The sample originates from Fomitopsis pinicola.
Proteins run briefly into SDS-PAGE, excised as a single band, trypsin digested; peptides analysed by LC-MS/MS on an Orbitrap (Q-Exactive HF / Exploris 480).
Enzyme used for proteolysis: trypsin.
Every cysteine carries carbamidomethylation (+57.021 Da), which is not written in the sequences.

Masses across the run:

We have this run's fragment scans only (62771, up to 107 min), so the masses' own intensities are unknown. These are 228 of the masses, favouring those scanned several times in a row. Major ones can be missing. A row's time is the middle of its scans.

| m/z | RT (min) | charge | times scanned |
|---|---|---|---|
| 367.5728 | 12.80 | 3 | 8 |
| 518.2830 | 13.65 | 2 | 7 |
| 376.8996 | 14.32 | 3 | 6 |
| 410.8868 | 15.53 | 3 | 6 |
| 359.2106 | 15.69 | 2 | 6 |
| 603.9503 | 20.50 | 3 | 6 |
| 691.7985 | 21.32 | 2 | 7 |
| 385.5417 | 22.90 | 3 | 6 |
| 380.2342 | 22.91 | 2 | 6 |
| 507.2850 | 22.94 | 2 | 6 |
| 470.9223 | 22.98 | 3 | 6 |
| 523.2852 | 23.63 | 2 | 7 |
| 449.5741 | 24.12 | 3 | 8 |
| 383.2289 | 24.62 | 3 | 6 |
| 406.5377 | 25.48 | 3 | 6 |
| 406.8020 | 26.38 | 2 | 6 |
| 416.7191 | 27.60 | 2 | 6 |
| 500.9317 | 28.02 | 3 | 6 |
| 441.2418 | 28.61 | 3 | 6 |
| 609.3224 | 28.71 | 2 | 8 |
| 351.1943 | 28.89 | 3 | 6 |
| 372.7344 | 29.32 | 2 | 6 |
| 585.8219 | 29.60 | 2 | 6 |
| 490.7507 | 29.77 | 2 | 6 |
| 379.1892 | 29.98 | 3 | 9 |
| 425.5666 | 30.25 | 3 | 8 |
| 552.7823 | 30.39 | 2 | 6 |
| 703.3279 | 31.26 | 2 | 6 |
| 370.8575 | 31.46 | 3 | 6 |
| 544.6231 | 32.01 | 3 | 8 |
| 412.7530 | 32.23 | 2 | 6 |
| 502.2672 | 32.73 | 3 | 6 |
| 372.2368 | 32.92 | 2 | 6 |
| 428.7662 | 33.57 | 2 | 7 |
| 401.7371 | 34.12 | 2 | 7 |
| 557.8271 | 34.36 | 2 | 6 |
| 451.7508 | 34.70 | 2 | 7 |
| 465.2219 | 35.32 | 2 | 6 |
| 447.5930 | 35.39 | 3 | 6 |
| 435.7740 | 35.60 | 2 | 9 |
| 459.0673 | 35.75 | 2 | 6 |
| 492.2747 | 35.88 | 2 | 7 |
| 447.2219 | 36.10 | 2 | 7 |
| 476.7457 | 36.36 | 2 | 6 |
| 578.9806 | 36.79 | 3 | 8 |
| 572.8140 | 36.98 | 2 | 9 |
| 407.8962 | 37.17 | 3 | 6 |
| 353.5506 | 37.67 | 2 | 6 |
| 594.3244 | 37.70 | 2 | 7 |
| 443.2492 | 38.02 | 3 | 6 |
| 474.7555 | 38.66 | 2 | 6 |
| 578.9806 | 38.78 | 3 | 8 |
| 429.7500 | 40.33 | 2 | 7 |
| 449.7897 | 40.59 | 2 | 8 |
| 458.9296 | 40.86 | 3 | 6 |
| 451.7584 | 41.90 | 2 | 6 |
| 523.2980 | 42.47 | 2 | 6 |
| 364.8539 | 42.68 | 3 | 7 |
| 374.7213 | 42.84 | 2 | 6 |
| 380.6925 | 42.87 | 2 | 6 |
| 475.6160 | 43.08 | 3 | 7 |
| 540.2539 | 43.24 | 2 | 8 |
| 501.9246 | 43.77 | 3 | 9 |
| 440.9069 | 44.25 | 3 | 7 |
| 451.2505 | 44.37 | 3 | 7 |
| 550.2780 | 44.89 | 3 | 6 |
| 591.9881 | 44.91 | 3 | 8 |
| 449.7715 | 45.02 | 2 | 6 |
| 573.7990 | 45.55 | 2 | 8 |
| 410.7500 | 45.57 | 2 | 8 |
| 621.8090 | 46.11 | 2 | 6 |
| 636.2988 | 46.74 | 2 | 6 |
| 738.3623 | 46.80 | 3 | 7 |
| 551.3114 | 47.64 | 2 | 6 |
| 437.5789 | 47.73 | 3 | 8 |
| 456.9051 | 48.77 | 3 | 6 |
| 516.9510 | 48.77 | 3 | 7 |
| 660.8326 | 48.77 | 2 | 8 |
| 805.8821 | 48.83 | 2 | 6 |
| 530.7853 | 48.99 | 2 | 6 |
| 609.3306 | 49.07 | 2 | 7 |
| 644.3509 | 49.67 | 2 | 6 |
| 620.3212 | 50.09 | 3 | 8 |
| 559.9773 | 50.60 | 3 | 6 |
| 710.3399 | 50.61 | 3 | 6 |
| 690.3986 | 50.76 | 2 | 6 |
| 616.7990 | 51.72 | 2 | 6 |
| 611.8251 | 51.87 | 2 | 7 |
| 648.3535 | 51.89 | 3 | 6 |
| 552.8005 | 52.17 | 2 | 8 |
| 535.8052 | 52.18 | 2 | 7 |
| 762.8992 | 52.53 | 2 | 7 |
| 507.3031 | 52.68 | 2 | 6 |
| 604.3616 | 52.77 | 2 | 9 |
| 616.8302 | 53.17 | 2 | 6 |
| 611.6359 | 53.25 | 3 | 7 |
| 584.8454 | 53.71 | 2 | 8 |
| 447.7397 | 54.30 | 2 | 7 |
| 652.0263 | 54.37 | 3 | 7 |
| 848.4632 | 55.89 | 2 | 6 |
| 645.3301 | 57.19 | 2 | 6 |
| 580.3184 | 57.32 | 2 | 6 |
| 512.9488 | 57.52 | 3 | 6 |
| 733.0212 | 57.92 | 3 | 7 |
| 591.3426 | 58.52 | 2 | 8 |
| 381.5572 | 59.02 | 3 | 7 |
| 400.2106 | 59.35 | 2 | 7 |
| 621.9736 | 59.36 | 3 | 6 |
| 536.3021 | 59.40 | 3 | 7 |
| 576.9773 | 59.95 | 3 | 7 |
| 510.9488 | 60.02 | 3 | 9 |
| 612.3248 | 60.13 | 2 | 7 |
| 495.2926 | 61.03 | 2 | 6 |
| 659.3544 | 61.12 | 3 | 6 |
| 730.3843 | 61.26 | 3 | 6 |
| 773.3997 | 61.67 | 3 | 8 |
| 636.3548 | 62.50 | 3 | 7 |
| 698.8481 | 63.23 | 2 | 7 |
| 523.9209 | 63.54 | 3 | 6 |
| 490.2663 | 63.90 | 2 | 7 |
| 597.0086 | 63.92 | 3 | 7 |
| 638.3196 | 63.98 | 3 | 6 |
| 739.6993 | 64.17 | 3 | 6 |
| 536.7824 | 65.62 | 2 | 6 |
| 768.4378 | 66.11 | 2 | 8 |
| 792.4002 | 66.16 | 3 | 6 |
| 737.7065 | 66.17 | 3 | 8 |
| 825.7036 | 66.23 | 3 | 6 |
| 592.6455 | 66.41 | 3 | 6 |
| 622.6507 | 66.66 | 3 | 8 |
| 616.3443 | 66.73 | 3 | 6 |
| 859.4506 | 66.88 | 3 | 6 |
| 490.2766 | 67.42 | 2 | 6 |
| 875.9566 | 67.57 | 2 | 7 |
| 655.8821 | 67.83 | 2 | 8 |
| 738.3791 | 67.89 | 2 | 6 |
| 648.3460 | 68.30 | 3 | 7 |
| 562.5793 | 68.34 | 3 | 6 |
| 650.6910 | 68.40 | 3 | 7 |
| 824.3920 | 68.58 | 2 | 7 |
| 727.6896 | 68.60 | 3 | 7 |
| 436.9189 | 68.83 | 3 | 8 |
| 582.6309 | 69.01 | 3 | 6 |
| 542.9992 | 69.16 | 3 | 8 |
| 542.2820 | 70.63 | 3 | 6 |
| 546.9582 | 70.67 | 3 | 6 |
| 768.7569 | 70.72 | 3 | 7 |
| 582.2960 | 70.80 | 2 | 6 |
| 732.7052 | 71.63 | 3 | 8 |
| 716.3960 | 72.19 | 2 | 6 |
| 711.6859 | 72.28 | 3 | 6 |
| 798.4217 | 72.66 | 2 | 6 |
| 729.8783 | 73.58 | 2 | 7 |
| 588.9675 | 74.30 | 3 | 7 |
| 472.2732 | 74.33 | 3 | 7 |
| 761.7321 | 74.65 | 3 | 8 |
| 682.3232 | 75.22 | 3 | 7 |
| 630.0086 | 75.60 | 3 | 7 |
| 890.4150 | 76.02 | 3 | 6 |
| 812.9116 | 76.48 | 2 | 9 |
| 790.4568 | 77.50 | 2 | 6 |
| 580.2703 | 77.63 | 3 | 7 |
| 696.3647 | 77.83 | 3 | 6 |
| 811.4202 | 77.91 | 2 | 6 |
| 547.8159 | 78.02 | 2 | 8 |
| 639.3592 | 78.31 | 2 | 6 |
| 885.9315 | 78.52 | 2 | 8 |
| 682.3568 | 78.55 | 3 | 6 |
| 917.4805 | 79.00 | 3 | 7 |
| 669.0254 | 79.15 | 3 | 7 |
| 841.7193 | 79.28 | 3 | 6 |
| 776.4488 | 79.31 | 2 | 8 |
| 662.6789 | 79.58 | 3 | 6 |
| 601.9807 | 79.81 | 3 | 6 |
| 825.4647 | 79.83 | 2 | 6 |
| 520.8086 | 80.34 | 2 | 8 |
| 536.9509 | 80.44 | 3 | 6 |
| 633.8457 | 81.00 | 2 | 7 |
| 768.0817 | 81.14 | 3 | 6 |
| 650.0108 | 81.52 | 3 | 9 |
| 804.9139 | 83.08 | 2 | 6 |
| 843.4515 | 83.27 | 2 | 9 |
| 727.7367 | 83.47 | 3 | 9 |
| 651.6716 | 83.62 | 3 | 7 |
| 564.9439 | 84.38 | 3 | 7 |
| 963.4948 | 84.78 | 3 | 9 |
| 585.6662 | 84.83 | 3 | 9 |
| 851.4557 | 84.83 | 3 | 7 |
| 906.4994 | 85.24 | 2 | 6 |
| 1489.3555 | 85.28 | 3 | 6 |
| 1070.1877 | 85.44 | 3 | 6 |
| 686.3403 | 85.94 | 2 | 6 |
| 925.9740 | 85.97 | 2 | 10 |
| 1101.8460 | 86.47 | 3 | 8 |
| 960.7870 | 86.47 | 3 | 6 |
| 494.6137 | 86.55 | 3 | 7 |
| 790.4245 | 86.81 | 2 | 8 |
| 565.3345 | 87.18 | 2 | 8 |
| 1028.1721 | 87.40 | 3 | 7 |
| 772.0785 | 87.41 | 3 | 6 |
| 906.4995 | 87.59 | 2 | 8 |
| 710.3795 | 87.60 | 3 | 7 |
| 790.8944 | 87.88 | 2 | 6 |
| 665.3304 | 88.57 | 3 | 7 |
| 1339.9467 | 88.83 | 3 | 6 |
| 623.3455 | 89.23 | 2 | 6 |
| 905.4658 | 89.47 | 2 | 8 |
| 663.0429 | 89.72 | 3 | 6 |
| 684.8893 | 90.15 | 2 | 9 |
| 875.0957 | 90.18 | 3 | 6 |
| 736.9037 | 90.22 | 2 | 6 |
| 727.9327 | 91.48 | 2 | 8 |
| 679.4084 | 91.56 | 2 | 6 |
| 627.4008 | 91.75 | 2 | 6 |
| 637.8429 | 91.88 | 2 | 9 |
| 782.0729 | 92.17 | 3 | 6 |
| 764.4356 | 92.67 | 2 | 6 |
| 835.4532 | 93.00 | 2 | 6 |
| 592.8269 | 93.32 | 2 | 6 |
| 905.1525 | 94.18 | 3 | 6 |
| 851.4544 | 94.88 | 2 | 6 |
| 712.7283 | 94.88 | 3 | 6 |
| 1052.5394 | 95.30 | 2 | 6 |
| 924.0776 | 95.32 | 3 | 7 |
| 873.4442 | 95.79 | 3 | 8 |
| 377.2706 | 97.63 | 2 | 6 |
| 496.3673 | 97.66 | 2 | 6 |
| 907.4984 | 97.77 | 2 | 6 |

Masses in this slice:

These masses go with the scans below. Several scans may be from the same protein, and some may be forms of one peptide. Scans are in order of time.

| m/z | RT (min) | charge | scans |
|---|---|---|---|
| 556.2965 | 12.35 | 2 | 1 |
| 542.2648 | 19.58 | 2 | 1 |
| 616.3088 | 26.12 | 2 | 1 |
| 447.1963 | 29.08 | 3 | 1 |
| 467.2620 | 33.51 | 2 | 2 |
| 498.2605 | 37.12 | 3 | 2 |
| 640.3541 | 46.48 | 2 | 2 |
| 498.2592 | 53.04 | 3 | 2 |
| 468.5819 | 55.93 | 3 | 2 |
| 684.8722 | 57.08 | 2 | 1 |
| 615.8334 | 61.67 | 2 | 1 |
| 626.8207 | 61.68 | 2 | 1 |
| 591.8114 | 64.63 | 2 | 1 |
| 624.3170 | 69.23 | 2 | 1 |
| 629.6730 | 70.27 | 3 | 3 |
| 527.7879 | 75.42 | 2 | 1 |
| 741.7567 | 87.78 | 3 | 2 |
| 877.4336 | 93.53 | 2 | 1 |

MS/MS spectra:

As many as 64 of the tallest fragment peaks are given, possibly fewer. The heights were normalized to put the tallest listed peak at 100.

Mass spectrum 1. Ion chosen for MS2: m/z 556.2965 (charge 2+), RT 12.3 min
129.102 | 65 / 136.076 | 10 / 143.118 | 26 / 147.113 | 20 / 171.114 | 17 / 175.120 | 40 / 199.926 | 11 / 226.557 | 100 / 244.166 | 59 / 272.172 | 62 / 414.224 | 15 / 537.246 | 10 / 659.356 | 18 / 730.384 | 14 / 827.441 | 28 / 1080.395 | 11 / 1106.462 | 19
First choice: AVNPAGAAQGQK (very likely, 90%)
Interpreted peaks: y(1)-H2O+ 129.10, y(9)+ 827.44, a(2)+ 143.12, y(1)+ 147.11, y(7)+ 659.36, b(2)+ 171.11, y(9)++ 414.22, y(8)+ 730.38

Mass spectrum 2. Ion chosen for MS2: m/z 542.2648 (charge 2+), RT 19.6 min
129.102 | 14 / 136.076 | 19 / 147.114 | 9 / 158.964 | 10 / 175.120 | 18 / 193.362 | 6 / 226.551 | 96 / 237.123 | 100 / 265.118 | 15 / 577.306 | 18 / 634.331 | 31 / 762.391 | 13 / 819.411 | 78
First choice: TYGQGPYAAR (near certain, 99%)
Interpreted peaks: a(2)+ 237.12, y(8)+ 819.41, y(6)+ 634.33, immonium Y 136.08, y(5)+ 577.31, y(1)+ 175.12, b(2)+ 265.12, y(7)+ 762.39

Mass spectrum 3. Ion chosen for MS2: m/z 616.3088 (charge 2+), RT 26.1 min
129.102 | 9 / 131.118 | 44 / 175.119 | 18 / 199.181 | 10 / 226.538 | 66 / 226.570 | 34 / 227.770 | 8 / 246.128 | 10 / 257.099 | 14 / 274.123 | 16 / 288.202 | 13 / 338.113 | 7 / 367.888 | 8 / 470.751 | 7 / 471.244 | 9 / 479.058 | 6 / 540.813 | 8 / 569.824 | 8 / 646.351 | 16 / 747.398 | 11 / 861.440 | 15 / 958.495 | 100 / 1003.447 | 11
First choice: LCPNTTGAELR (near certain, 99%)
Interpreted peaks: y(9)+ 958.50, y(1)+ 175.12, y(6)+ 646.35, b(2)+ 274.12, y(8)+ 861.44, y(2)+ 288.20, y(7)+ 747.40, a(2)+ 246.13, y(9)-NH3++ 471.24, y(9)-H2O++ 470.75

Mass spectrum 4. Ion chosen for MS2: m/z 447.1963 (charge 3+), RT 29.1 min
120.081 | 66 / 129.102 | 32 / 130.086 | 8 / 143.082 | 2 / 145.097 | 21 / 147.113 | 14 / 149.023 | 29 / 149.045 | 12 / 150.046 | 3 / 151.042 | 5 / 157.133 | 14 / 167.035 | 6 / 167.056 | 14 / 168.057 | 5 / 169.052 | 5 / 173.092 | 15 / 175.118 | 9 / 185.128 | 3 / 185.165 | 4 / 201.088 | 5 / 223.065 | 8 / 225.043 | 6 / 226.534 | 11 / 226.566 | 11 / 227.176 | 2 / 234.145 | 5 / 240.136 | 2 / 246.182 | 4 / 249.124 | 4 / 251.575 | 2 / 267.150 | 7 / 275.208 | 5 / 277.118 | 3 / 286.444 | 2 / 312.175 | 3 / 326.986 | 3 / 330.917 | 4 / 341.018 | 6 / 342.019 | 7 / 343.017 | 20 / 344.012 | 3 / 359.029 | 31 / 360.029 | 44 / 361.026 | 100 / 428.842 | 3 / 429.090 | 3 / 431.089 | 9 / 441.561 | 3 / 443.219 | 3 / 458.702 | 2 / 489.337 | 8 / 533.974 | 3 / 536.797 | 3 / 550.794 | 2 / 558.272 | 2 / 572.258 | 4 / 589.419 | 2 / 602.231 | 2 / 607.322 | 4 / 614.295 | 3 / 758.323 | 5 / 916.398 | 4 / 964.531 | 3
First choice: FFEGTGEEMHR (near certain, 99%)
Interpreted peaks: immonium F 120.08, y(1)+ 175.12, a(2)+ 267.15, y(6)+ 758.32, y(8)+ 916.40, y(4)+ 572.26, y(3)+ 443.22, y(2)+ 312.18, y(8)++ 458.70

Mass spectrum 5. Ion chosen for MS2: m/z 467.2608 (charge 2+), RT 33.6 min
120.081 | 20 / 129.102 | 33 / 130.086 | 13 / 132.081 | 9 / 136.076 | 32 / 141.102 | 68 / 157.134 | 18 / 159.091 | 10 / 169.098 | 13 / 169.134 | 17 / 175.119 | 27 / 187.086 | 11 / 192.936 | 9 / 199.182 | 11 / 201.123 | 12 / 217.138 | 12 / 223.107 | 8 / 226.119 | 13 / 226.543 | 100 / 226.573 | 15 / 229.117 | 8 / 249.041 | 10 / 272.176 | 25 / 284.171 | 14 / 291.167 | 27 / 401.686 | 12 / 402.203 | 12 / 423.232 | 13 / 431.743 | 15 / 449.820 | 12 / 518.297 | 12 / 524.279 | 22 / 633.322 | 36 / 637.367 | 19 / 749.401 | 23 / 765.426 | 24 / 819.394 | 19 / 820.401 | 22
First choice: APQITTFR (near certain, 99%)
Interpreted peaks: a(2)+ 141.10, y(1)+ 175.12, y(6)+ 765.43, y(4)+ 524.28, immonium F 120.08, y(5)+ 637.37, y(7)++ 431.74, b(2)+ 169.10, y(3)+ 423.23
Probably mixed in: LWDVQSGK (2+, m/z 466.75): y(3)+ 291.17, y(5)+ 518.30, y(6)+ 633.32, y(7)+ 819.39

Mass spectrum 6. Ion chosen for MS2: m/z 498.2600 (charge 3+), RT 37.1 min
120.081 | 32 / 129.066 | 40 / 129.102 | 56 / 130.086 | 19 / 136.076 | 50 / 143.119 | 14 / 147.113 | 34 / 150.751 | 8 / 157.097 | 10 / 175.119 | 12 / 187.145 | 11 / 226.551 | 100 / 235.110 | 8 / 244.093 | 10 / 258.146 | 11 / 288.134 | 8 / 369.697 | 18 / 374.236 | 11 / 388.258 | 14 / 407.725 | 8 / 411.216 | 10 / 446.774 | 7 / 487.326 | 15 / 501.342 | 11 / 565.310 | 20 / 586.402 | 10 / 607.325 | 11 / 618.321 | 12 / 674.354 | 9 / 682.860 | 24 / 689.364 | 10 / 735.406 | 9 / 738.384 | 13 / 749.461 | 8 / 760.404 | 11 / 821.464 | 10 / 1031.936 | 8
First choice: GADEQDKYVINIK (near certain, 99%)
Interpreted peaks: y(1)-H2O+ 129.10, immonium Y 136.08, b(2)+ 129.07, y(1)+ 147.11, y(11)++ 682.86, y(1)-NH3+ 130.09, y(4)+ 487.33, y(3)+ 374.24, b(3)+ 244.09, y(5)+ 586.40, y(11)-NH3++ 674.35, y(6)+ 749.46

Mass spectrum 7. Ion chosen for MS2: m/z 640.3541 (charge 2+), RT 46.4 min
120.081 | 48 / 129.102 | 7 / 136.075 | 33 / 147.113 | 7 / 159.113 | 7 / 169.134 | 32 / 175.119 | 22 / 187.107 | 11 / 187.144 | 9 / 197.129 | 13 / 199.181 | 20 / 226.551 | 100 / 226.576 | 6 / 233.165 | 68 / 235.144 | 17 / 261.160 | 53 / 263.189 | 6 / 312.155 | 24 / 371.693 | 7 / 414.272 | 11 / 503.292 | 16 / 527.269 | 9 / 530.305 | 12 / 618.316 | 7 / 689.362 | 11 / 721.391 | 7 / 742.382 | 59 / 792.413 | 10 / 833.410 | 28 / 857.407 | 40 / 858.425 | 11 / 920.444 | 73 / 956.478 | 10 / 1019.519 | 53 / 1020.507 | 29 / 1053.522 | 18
First choice: IIPVDPDAAAAAR (near certain, 99%)
Interpreted peaks: y(8)+ 742.38, y(9)+ 857.41, PVD internal 312.16, y(1)+ 175.12, a(2)+ 199.18, y(11)+ 1053.52, y(6)+ 530.31, y(10)+ 956.48, y(11)++ 527.27, y(8)++ 371.69
Probably mixed in: FLVSGSADNTLR (2+, m/z 640.34): b(2)+ 261.16, y(4)+ 503.29, y(5)+ 618.32, y(8)+ 833.41, y(9)+ 920.44

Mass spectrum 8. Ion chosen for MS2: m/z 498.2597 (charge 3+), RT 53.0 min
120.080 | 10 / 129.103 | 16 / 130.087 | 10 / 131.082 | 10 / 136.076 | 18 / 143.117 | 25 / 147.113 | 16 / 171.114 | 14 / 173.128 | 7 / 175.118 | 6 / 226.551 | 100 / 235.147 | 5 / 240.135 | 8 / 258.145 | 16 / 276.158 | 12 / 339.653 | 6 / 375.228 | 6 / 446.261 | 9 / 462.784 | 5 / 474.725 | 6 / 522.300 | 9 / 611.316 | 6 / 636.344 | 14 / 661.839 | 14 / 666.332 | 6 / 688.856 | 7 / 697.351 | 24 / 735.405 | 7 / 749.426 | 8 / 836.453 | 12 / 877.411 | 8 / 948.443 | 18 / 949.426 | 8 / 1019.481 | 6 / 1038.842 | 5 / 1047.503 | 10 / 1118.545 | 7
First choice: VATERDFLDAVEK (near certain, 99%)
Interpreted peaks: a(2)+ 143.12, y(12)++ 697.35, y(1)+ 147.11, y(1)-H2O+ 129.10, y(2)-H2O+ 258.15, y(11)++ 661.84, b(2)+ 171.11, y(2)+ 276.16, immonium F 120.08, y(1)-NH3+ 130.09, b(9)+ 1047.50, y(4)+ 446.26, b(10)+ 1118.55, y(3)+ 375.23, y(10)++ 611.32

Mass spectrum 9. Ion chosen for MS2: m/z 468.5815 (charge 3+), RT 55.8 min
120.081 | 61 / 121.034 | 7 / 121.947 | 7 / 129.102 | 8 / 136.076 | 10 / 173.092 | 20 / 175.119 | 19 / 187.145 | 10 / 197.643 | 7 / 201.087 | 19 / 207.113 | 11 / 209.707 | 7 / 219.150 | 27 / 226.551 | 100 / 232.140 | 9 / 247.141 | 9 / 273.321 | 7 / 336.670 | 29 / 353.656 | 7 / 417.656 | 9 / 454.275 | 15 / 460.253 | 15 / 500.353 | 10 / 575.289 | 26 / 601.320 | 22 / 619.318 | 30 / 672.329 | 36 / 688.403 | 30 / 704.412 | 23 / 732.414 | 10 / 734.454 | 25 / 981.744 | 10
First choice: RVEFSLPDVEGR (near certain, 99%)
Interpreted peaks: b(2)-NH3++ 120.08, y(6)+ 672.33, b(5)+ 619.32, y(6)++ 336.67, y(5)+ 575.29, a(6)+ 704.41, b(5)-H2O+ 601.32, y(1)+ 175.12, y(4)+ 460.25, b(6)+ 732.41, y(2)+ 232.14

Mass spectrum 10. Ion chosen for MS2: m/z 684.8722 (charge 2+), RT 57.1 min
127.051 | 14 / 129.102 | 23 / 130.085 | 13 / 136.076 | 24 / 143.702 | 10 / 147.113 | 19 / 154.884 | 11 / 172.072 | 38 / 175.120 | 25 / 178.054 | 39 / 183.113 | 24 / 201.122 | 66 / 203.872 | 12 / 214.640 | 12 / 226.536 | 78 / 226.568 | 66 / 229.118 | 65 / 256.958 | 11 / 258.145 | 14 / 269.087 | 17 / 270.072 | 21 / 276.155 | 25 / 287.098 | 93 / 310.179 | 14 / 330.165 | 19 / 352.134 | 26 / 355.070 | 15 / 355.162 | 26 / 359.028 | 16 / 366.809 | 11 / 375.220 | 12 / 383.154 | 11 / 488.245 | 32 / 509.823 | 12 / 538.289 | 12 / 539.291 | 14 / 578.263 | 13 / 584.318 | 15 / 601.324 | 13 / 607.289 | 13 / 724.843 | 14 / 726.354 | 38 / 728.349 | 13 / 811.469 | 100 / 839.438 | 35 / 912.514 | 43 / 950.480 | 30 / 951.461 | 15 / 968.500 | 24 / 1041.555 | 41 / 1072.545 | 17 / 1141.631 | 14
First choice: EVVETPLLSPER (near certain, 99%)
Interpreted peaks: y(7)+ 811.47, a(2)+ 201.12, b(2)+ 229.12, y(8)+ 912.51, y(9)+ 1041.56, y(4)+ 488.25, y(1)+ 175.12, VET internal 330.17, b(3)-H2O+ 310.18, y(5)+ 601.32

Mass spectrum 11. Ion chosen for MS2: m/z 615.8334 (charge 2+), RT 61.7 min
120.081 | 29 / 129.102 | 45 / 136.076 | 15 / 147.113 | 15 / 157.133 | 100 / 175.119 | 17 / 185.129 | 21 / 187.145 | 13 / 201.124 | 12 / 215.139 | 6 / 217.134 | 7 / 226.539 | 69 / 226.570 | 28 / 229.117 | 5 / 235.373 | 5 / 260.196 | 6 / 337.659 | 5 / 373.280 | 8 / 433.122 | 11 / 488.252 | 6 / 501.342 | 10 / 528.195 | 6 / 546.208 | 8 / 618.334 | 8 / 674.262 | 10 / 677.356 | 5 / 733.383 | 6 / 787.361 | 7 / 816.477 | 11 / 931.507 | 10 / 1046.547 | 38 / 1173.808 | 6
First choice: ALDDSDIQILK (near certain, 99%)
Interpreted peaks: a(2)+ 157.13, y(1)-H2O+ 129.10, y(9)+ 1046.55, b(2)+ 185.13, y(1)+ 147.11, DDSD internal 433.12, y(7)+ 816.48, y(8)+ 931.51, y(4)+ 501.34, y(3)+ 373.28, y(2)+ 260.20

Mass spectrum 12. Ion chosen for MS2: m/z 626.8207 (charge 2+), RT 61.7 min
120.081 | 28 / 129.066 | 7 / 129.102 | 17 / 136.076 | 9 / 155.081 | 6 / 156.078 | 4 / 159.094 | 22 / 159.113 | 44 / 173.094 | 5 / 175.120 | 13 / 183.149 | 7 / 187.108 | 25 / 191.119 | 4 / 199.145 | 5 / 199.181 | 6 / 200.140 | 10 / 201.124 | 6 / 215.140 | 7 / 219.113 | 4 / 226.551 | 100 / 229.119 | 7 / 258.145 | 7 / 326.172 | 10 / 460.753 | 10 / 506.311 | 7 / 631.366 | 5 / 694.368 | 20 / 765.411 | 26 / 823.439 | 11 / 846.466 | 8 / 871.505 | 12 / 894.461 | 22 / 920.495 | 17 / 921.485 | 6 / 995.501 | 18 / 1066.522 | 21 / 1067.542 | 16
First choice: SVATEAGMFAIR (near certain, 99%)
Interpreted peaks: a(2)+ 159.11, immonium F 120.08, y(7)+ 765.41, b(2)+ 187.11, y(8)+ 894.46, y(10)+ 1066.52, y(6)+ 694.37, y(9)+ 995.50, y(1)+ 175.12, y(4)+ 506.31, b(3)+ 258.15, AG internal 129.07, AT-H2O internal 155.08, AT internal 173.09, FA-CO internal 191.12, FA internal 219.11

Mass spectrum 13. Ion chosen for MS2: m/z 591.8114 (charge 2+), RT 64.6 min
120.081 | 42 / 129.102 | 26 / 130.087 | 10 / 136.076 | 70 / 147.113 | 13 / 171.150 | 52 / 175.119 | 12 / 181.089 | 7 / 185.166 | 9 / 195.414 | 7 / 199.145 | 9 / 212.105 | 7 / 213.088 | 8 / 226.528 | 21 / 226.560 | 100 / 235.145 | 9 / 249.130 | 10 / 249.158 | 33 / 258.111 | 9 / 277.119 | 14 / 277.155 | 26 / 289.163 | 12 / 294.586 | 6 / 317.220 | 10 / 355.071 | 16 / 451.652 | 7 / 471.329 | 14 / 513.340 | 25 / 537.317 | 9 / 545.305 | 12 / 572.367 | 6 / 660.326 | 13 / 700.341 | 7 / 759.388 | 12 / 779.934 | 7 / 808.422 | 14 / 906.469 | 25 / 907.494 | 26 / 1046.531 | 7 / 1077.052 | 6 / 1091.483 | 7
First choice: YLFVDVPSSR (near certain, 99%)
Interpreted peaks: immonium Y 136.08, immonium F 120.08, a(2)+ 249.16, b(2)+ 277.16, y(8)+ 906.47, y(6)+ 660.33, y(5)+ 545.31, y(1)+ 175.12

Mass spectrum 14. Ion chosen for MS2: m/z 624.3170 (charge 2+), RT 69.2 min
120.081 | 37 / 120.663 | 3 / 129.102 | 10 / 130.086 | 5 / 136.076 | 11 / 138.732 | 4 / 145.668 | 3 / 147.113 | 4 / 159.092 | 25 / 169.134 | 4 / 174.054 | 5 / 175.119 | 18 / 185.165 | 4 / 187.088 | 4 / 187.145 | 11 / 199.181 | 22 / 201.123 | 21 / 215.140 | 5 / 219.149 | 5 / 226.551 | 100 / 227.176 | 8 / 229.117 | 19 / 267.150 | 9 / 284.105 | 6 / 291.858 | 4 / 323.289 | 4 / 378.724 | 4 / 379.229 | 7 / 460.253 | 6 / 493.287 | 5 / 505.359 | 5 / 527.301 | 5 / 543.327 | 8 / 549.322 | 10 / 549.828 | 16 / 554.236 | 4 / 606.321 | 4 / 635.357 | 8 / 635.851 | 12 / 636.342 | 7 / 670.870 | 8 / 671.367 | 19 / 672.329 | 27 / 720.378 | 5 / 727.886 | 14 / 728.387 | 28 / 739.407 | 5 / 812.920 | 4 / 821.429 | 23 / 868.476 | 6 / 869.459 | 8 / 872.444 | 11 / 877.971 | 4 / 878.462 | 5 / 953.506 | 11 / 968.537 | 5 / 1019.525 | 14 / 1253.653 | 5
Relative to scan 9, the neutral mass is about 156.10 Da lighter. Recurring here: scan 9's y(1)+, y(4)+ and y(6)+.
First choice: VEFSLPDVEGR (near certain, 99%)
Interpreted peaks: immonium F 120.08, y(6)+ 672.33, a(2)+ 201.12, b(2)+ 229.12, y(1)+ 175.12, y(8)+ 872.44, y(4)+ 460.25

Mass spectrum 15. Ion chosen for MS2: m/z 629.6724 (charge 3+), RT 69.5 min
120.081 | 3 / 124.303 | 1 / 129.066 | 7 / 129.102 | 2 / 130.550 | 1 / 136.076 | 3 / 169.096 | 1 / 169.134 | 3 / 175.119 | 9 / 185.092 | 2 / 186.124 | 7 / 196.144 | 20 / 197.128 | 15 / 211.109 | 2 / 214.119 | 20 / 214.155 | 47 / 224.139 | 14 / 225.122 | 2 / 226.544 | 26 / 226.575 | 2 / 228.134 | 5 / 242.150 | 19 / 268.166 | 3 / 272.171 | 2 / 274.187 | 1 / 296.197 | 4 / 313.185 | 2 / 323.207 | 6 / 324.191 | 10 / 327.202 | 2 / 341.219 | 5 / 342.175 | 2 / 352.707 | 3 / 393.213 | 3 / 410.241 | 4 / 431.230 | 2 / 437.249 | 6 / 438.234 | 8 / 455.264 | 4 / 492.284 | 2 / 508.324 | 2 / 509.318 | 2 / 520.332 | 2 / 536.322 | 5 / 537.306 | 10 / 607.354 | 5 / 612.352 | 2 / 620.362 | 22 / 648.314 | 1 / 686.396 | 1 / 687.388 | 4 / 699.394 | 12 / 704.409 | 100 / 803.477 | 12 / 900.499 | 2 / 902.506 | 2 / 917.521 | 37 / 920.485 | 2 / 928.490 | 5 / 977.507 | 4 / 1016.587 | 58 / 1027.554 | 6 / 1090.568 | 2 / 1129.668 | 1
First choice: VQFDPPLLGYEEVKPR (very likely, 85%)
Interpreted peaks: y(12)++ 699.39, y(1)+ 175.12, b(2)+ 228.13, y(8)+ 977.51, immonium Y 136.08, immonium F 120.08, b(2)-NH3+ 211.11, y(2)+ 272.17, y(7)+ 920.49
Probably mixed in: QIVNVPSFVVR (2+, m/z 629.37): b(2)+ 242.15, y(2)+ 274.19, b(3)+ 341.22, b(4)+ 455.26, y(5)+ 607.35, y(6)+ 704.41, y(7)+ 803.48, y(8)+ 917.52, y(9)+ 1016.59, y(10)+ 1129.67

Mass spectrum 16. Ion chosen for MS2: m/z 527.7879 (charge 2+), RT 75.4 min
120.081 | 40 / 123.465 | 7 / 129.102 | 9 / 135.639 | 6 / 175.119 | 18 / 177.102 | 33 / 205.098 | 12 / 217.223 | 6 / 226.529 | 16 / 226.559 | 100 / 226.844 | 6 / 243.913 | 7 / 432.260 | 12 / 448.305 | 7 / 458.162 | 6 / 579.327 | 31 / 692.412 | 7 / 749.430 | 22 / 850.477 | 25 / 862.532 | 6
First choice: GFTGLFSGLR (near certain, 99%)
Interpreted peaks: immonium F 120.08, a(2)+ 177.10, y(5)+ 579.33, y(8)+ 850.48, y(7)+ 749.43, y(1)+ 175.12, y(4)+ 432.26, b(2)+ 205.10, y(6)+ 692.41

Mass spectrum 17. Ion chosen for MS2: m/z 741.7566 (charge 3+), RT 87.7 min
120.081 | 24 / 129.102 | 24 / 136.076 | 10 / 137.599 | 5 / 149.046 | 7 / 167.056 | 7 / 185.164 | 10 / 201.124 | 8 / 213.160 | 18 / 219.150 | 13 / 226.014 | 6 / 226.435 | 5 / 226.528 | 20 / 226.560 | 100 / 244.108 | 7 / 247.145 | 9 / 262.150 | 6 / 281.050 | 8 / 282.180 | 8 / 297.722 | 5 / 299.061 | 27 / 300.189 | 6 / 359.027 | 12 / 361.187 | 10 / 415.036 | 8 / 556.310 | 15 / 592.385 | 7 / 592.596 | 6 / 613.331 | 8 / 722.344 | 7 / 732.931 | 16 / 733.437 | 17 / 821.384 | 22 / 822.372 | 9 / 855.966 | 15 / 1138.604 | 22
First choice: FVNLGIDPPKGVLLFGPPGTGK (very likely, 90%)
Interpreted peaks: y(1)-H2O+ 129.10, immonium F 120.08, y(15)++ M+1 733.44, y(15)++ 732.93, y(6)+ 556.31, a(2)+ 219.15, b(3)+ 361.19, b(2)+ 247.15, y(7)+ 613.33, PPKGVL internal 592.39

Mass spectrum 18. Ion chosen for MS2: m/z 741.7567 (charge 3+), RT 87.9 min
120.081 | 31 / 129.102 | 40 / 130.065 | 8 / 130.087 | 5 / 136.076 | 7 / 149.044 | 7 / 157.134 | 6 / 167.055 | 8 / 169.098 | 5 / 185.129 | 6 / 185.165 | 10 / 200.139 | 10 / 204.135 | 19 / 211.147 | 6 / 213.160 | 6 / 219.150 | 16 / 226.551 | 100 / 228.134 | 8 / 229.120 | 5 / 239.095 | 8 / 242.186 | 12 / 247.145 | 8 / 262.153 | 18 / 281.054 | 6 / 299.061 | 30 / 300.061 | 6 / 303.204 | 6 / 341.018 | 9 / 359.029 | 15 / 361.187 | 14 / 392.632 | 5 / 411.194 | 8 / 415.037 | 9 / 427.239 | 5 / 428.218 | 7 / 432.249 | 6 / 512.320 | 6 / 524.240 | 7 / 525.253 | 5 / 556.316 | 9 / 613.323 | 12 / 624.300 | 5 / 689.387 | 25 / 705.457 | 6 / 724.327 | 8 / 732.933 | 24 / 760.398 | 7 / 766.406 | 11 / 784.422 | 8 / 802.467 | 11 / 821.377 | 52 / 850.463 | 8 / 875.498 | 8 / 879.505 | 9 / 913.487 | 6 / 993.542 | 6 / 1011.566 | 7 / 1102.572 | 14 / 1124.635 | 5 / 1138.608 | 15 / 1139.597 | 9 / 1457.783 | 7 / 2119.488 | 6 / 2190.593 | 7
The same precursor as scan 17 and at about the same time. Recurring here: that scan's b(2)+, b(3)+, y(6)+, y(7)+ and y(15)++.
First choice: FVNLGIDPPKGVLLFGPPGTGK (very likely, 90%)
Interpreted peaks: y(1)-H2O+ 129.10, immonium F 120.08, y(15)++ 732.93, y(2)+ 204.14, a(2)+ 219.15, b(3)+ 361.19, y(7)+ 613.32, y(6)+ 556.32, y(18)++ 875.50, b(2)+ 247.15, y(8)+ 760.40, y(1)-NH3+ 130.09, y(12)-H2O+ 1124.64
Probably mixed in: LATLGGAEALNLGDQIGSIEVGK (3+, m/z 742.74): b(2)+ 185.13, y(3)+ 303.20, y(7)+ 689.39, b(9)+ 784.42, y(8)+ 802.47, y(11)+ 1102.57

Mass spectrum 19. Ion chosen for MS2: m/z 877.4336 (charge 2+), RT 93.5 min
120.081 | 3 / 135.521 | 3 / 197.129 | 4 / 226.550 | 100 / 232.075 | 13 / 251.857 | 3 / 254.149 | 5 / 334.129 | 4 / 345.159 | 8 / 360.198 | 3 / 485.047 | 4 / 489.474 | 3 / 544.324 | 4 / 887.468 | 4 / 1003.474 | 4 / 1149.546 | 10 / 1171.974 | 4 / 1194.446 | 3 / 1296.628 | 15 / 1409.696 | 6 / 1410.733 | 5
First choice: ACIIFFDEVDAIGGAR (very likely, 90%)
Interpreted peaks: y(12)+ 1296.63, b(2)+ 232.08, y(11)+ 1149.55, b(3)+ 345.16, y(13)+ 1409.70, y(6)+ 544.32, y(9)+ 887.47, y(4)+ 360.20, immonium F 120.08

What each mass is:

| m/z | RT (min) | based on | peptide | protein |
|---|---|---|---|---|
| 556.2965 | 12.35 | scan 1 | AVNPAGAAQGQK | 26S proteasome regulatory subunit 7 homolog (S8G6Y1) |
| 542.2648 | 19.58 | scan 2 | TYGQGPYAAR | 26S proteasome regulatory subunit 7 homolog (S8G6Y1) |
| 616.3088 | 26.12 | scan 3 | LCPNTTGAELR | 26S proteasome regulatory subunit 7 homolog (S8G6Y1) |
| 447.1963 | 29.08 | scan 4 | FFEGTGEEMHR | hydroxyacylglutathione hydrolase (S8FXU4) |
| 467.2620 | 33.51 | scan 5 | APQITTFR | MYND-type domain-containing protein (A0A165N432) |
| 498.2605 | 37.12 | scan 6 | GADEQDKYVINIK | 26S proteasome regulatory subunit 7 homolog (S8G6Y1) |
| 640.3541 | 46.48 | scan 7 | IIPVDPDAAAAAR | 26S proteasome regulatory subunit 7 homolog (S8G6Y1) |
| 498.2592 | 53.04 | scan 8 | VATERDFLDAVEK | 26S proteasome regulatory subunit 7 homolog (S8G6Y1) |
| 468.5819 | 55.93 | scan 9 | RVEFSLPDVEGR | 26S proteasome regulatory subunit 7 homolog (S8G6Y1) |
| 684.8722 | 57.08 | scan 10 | EVVETPLLSPER | 26S proteasome regulatory subunit 7 homolog (S8G6Y1) |
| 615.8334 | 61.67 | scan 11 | ALDDSDIQILK | 26S proteasome regulatory subunit 7 homolog (S8G6Y1) |
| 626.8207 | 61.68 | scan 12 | SVATEAGMFAIR | 26S proteasome regulatory subunit 7 homolog (S8G6Y1) |
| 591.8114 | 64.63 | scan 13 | YLFVDVPSSR | Mitochondrial import inner membrane translocase subunit Tim21 (S8E2T6) |
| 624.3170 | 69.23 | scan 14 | VEFSLPDVEGR | 26S proteasome regulatory subunit 7 homolog (S8G6Y1) |
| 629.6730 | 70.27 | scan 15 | VQFDPPLLGYEEVKPR | MYND-type domain-containing protein (A0A165N432) |
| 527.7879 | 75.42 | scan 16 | GFTGLFSGLR | Mitochondrial import inner membrane translocase subunit Tim21 (S8E2T6) |
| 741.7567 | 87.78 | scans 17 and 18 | FVNLGIDPPKGVLLFGPPGTGK | 26S proteasome regulatory subunit 7 homolog (S8G6Y1) |
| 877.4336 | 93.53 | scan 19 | ACIIFFDEVDAIGGAR | 26S proteasome regulatory subunit 7 homolog (S8G6Y1) |

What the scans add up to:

- Scans 1, 2, 3, 6, 7, 8, 9, 10, 11, 12, 14, 17, 18 and 19: 13 peptides of 26S proteasome regulatory subunit 7 homolog (FOMPIDRAFT_1039237, S8G6Y1, Fomitopsis schrenkii). These scans cover residues 25-45, 102-139, 212-245, 292-307, 363-374, 399-421 and 426-438 of its 864 residues.
- Scans 5 and 15: 2 peptides of MYND-type domain-containing protein (DAEQUDRAFT_758710, A0A165N432, Daedalea quercina). These scans cover residues 67-82 and 99-106 of its 561 residues.
- Scans 13 and 16: 2 peptides of Mitochondrial import inner membrane translocase subunit Tim21 (FOMPIDRAFT_1125111, S8E2T6, Fomitopsis schrenkii). These scans cover residues 288-297 and 336-345 of its 371 residues.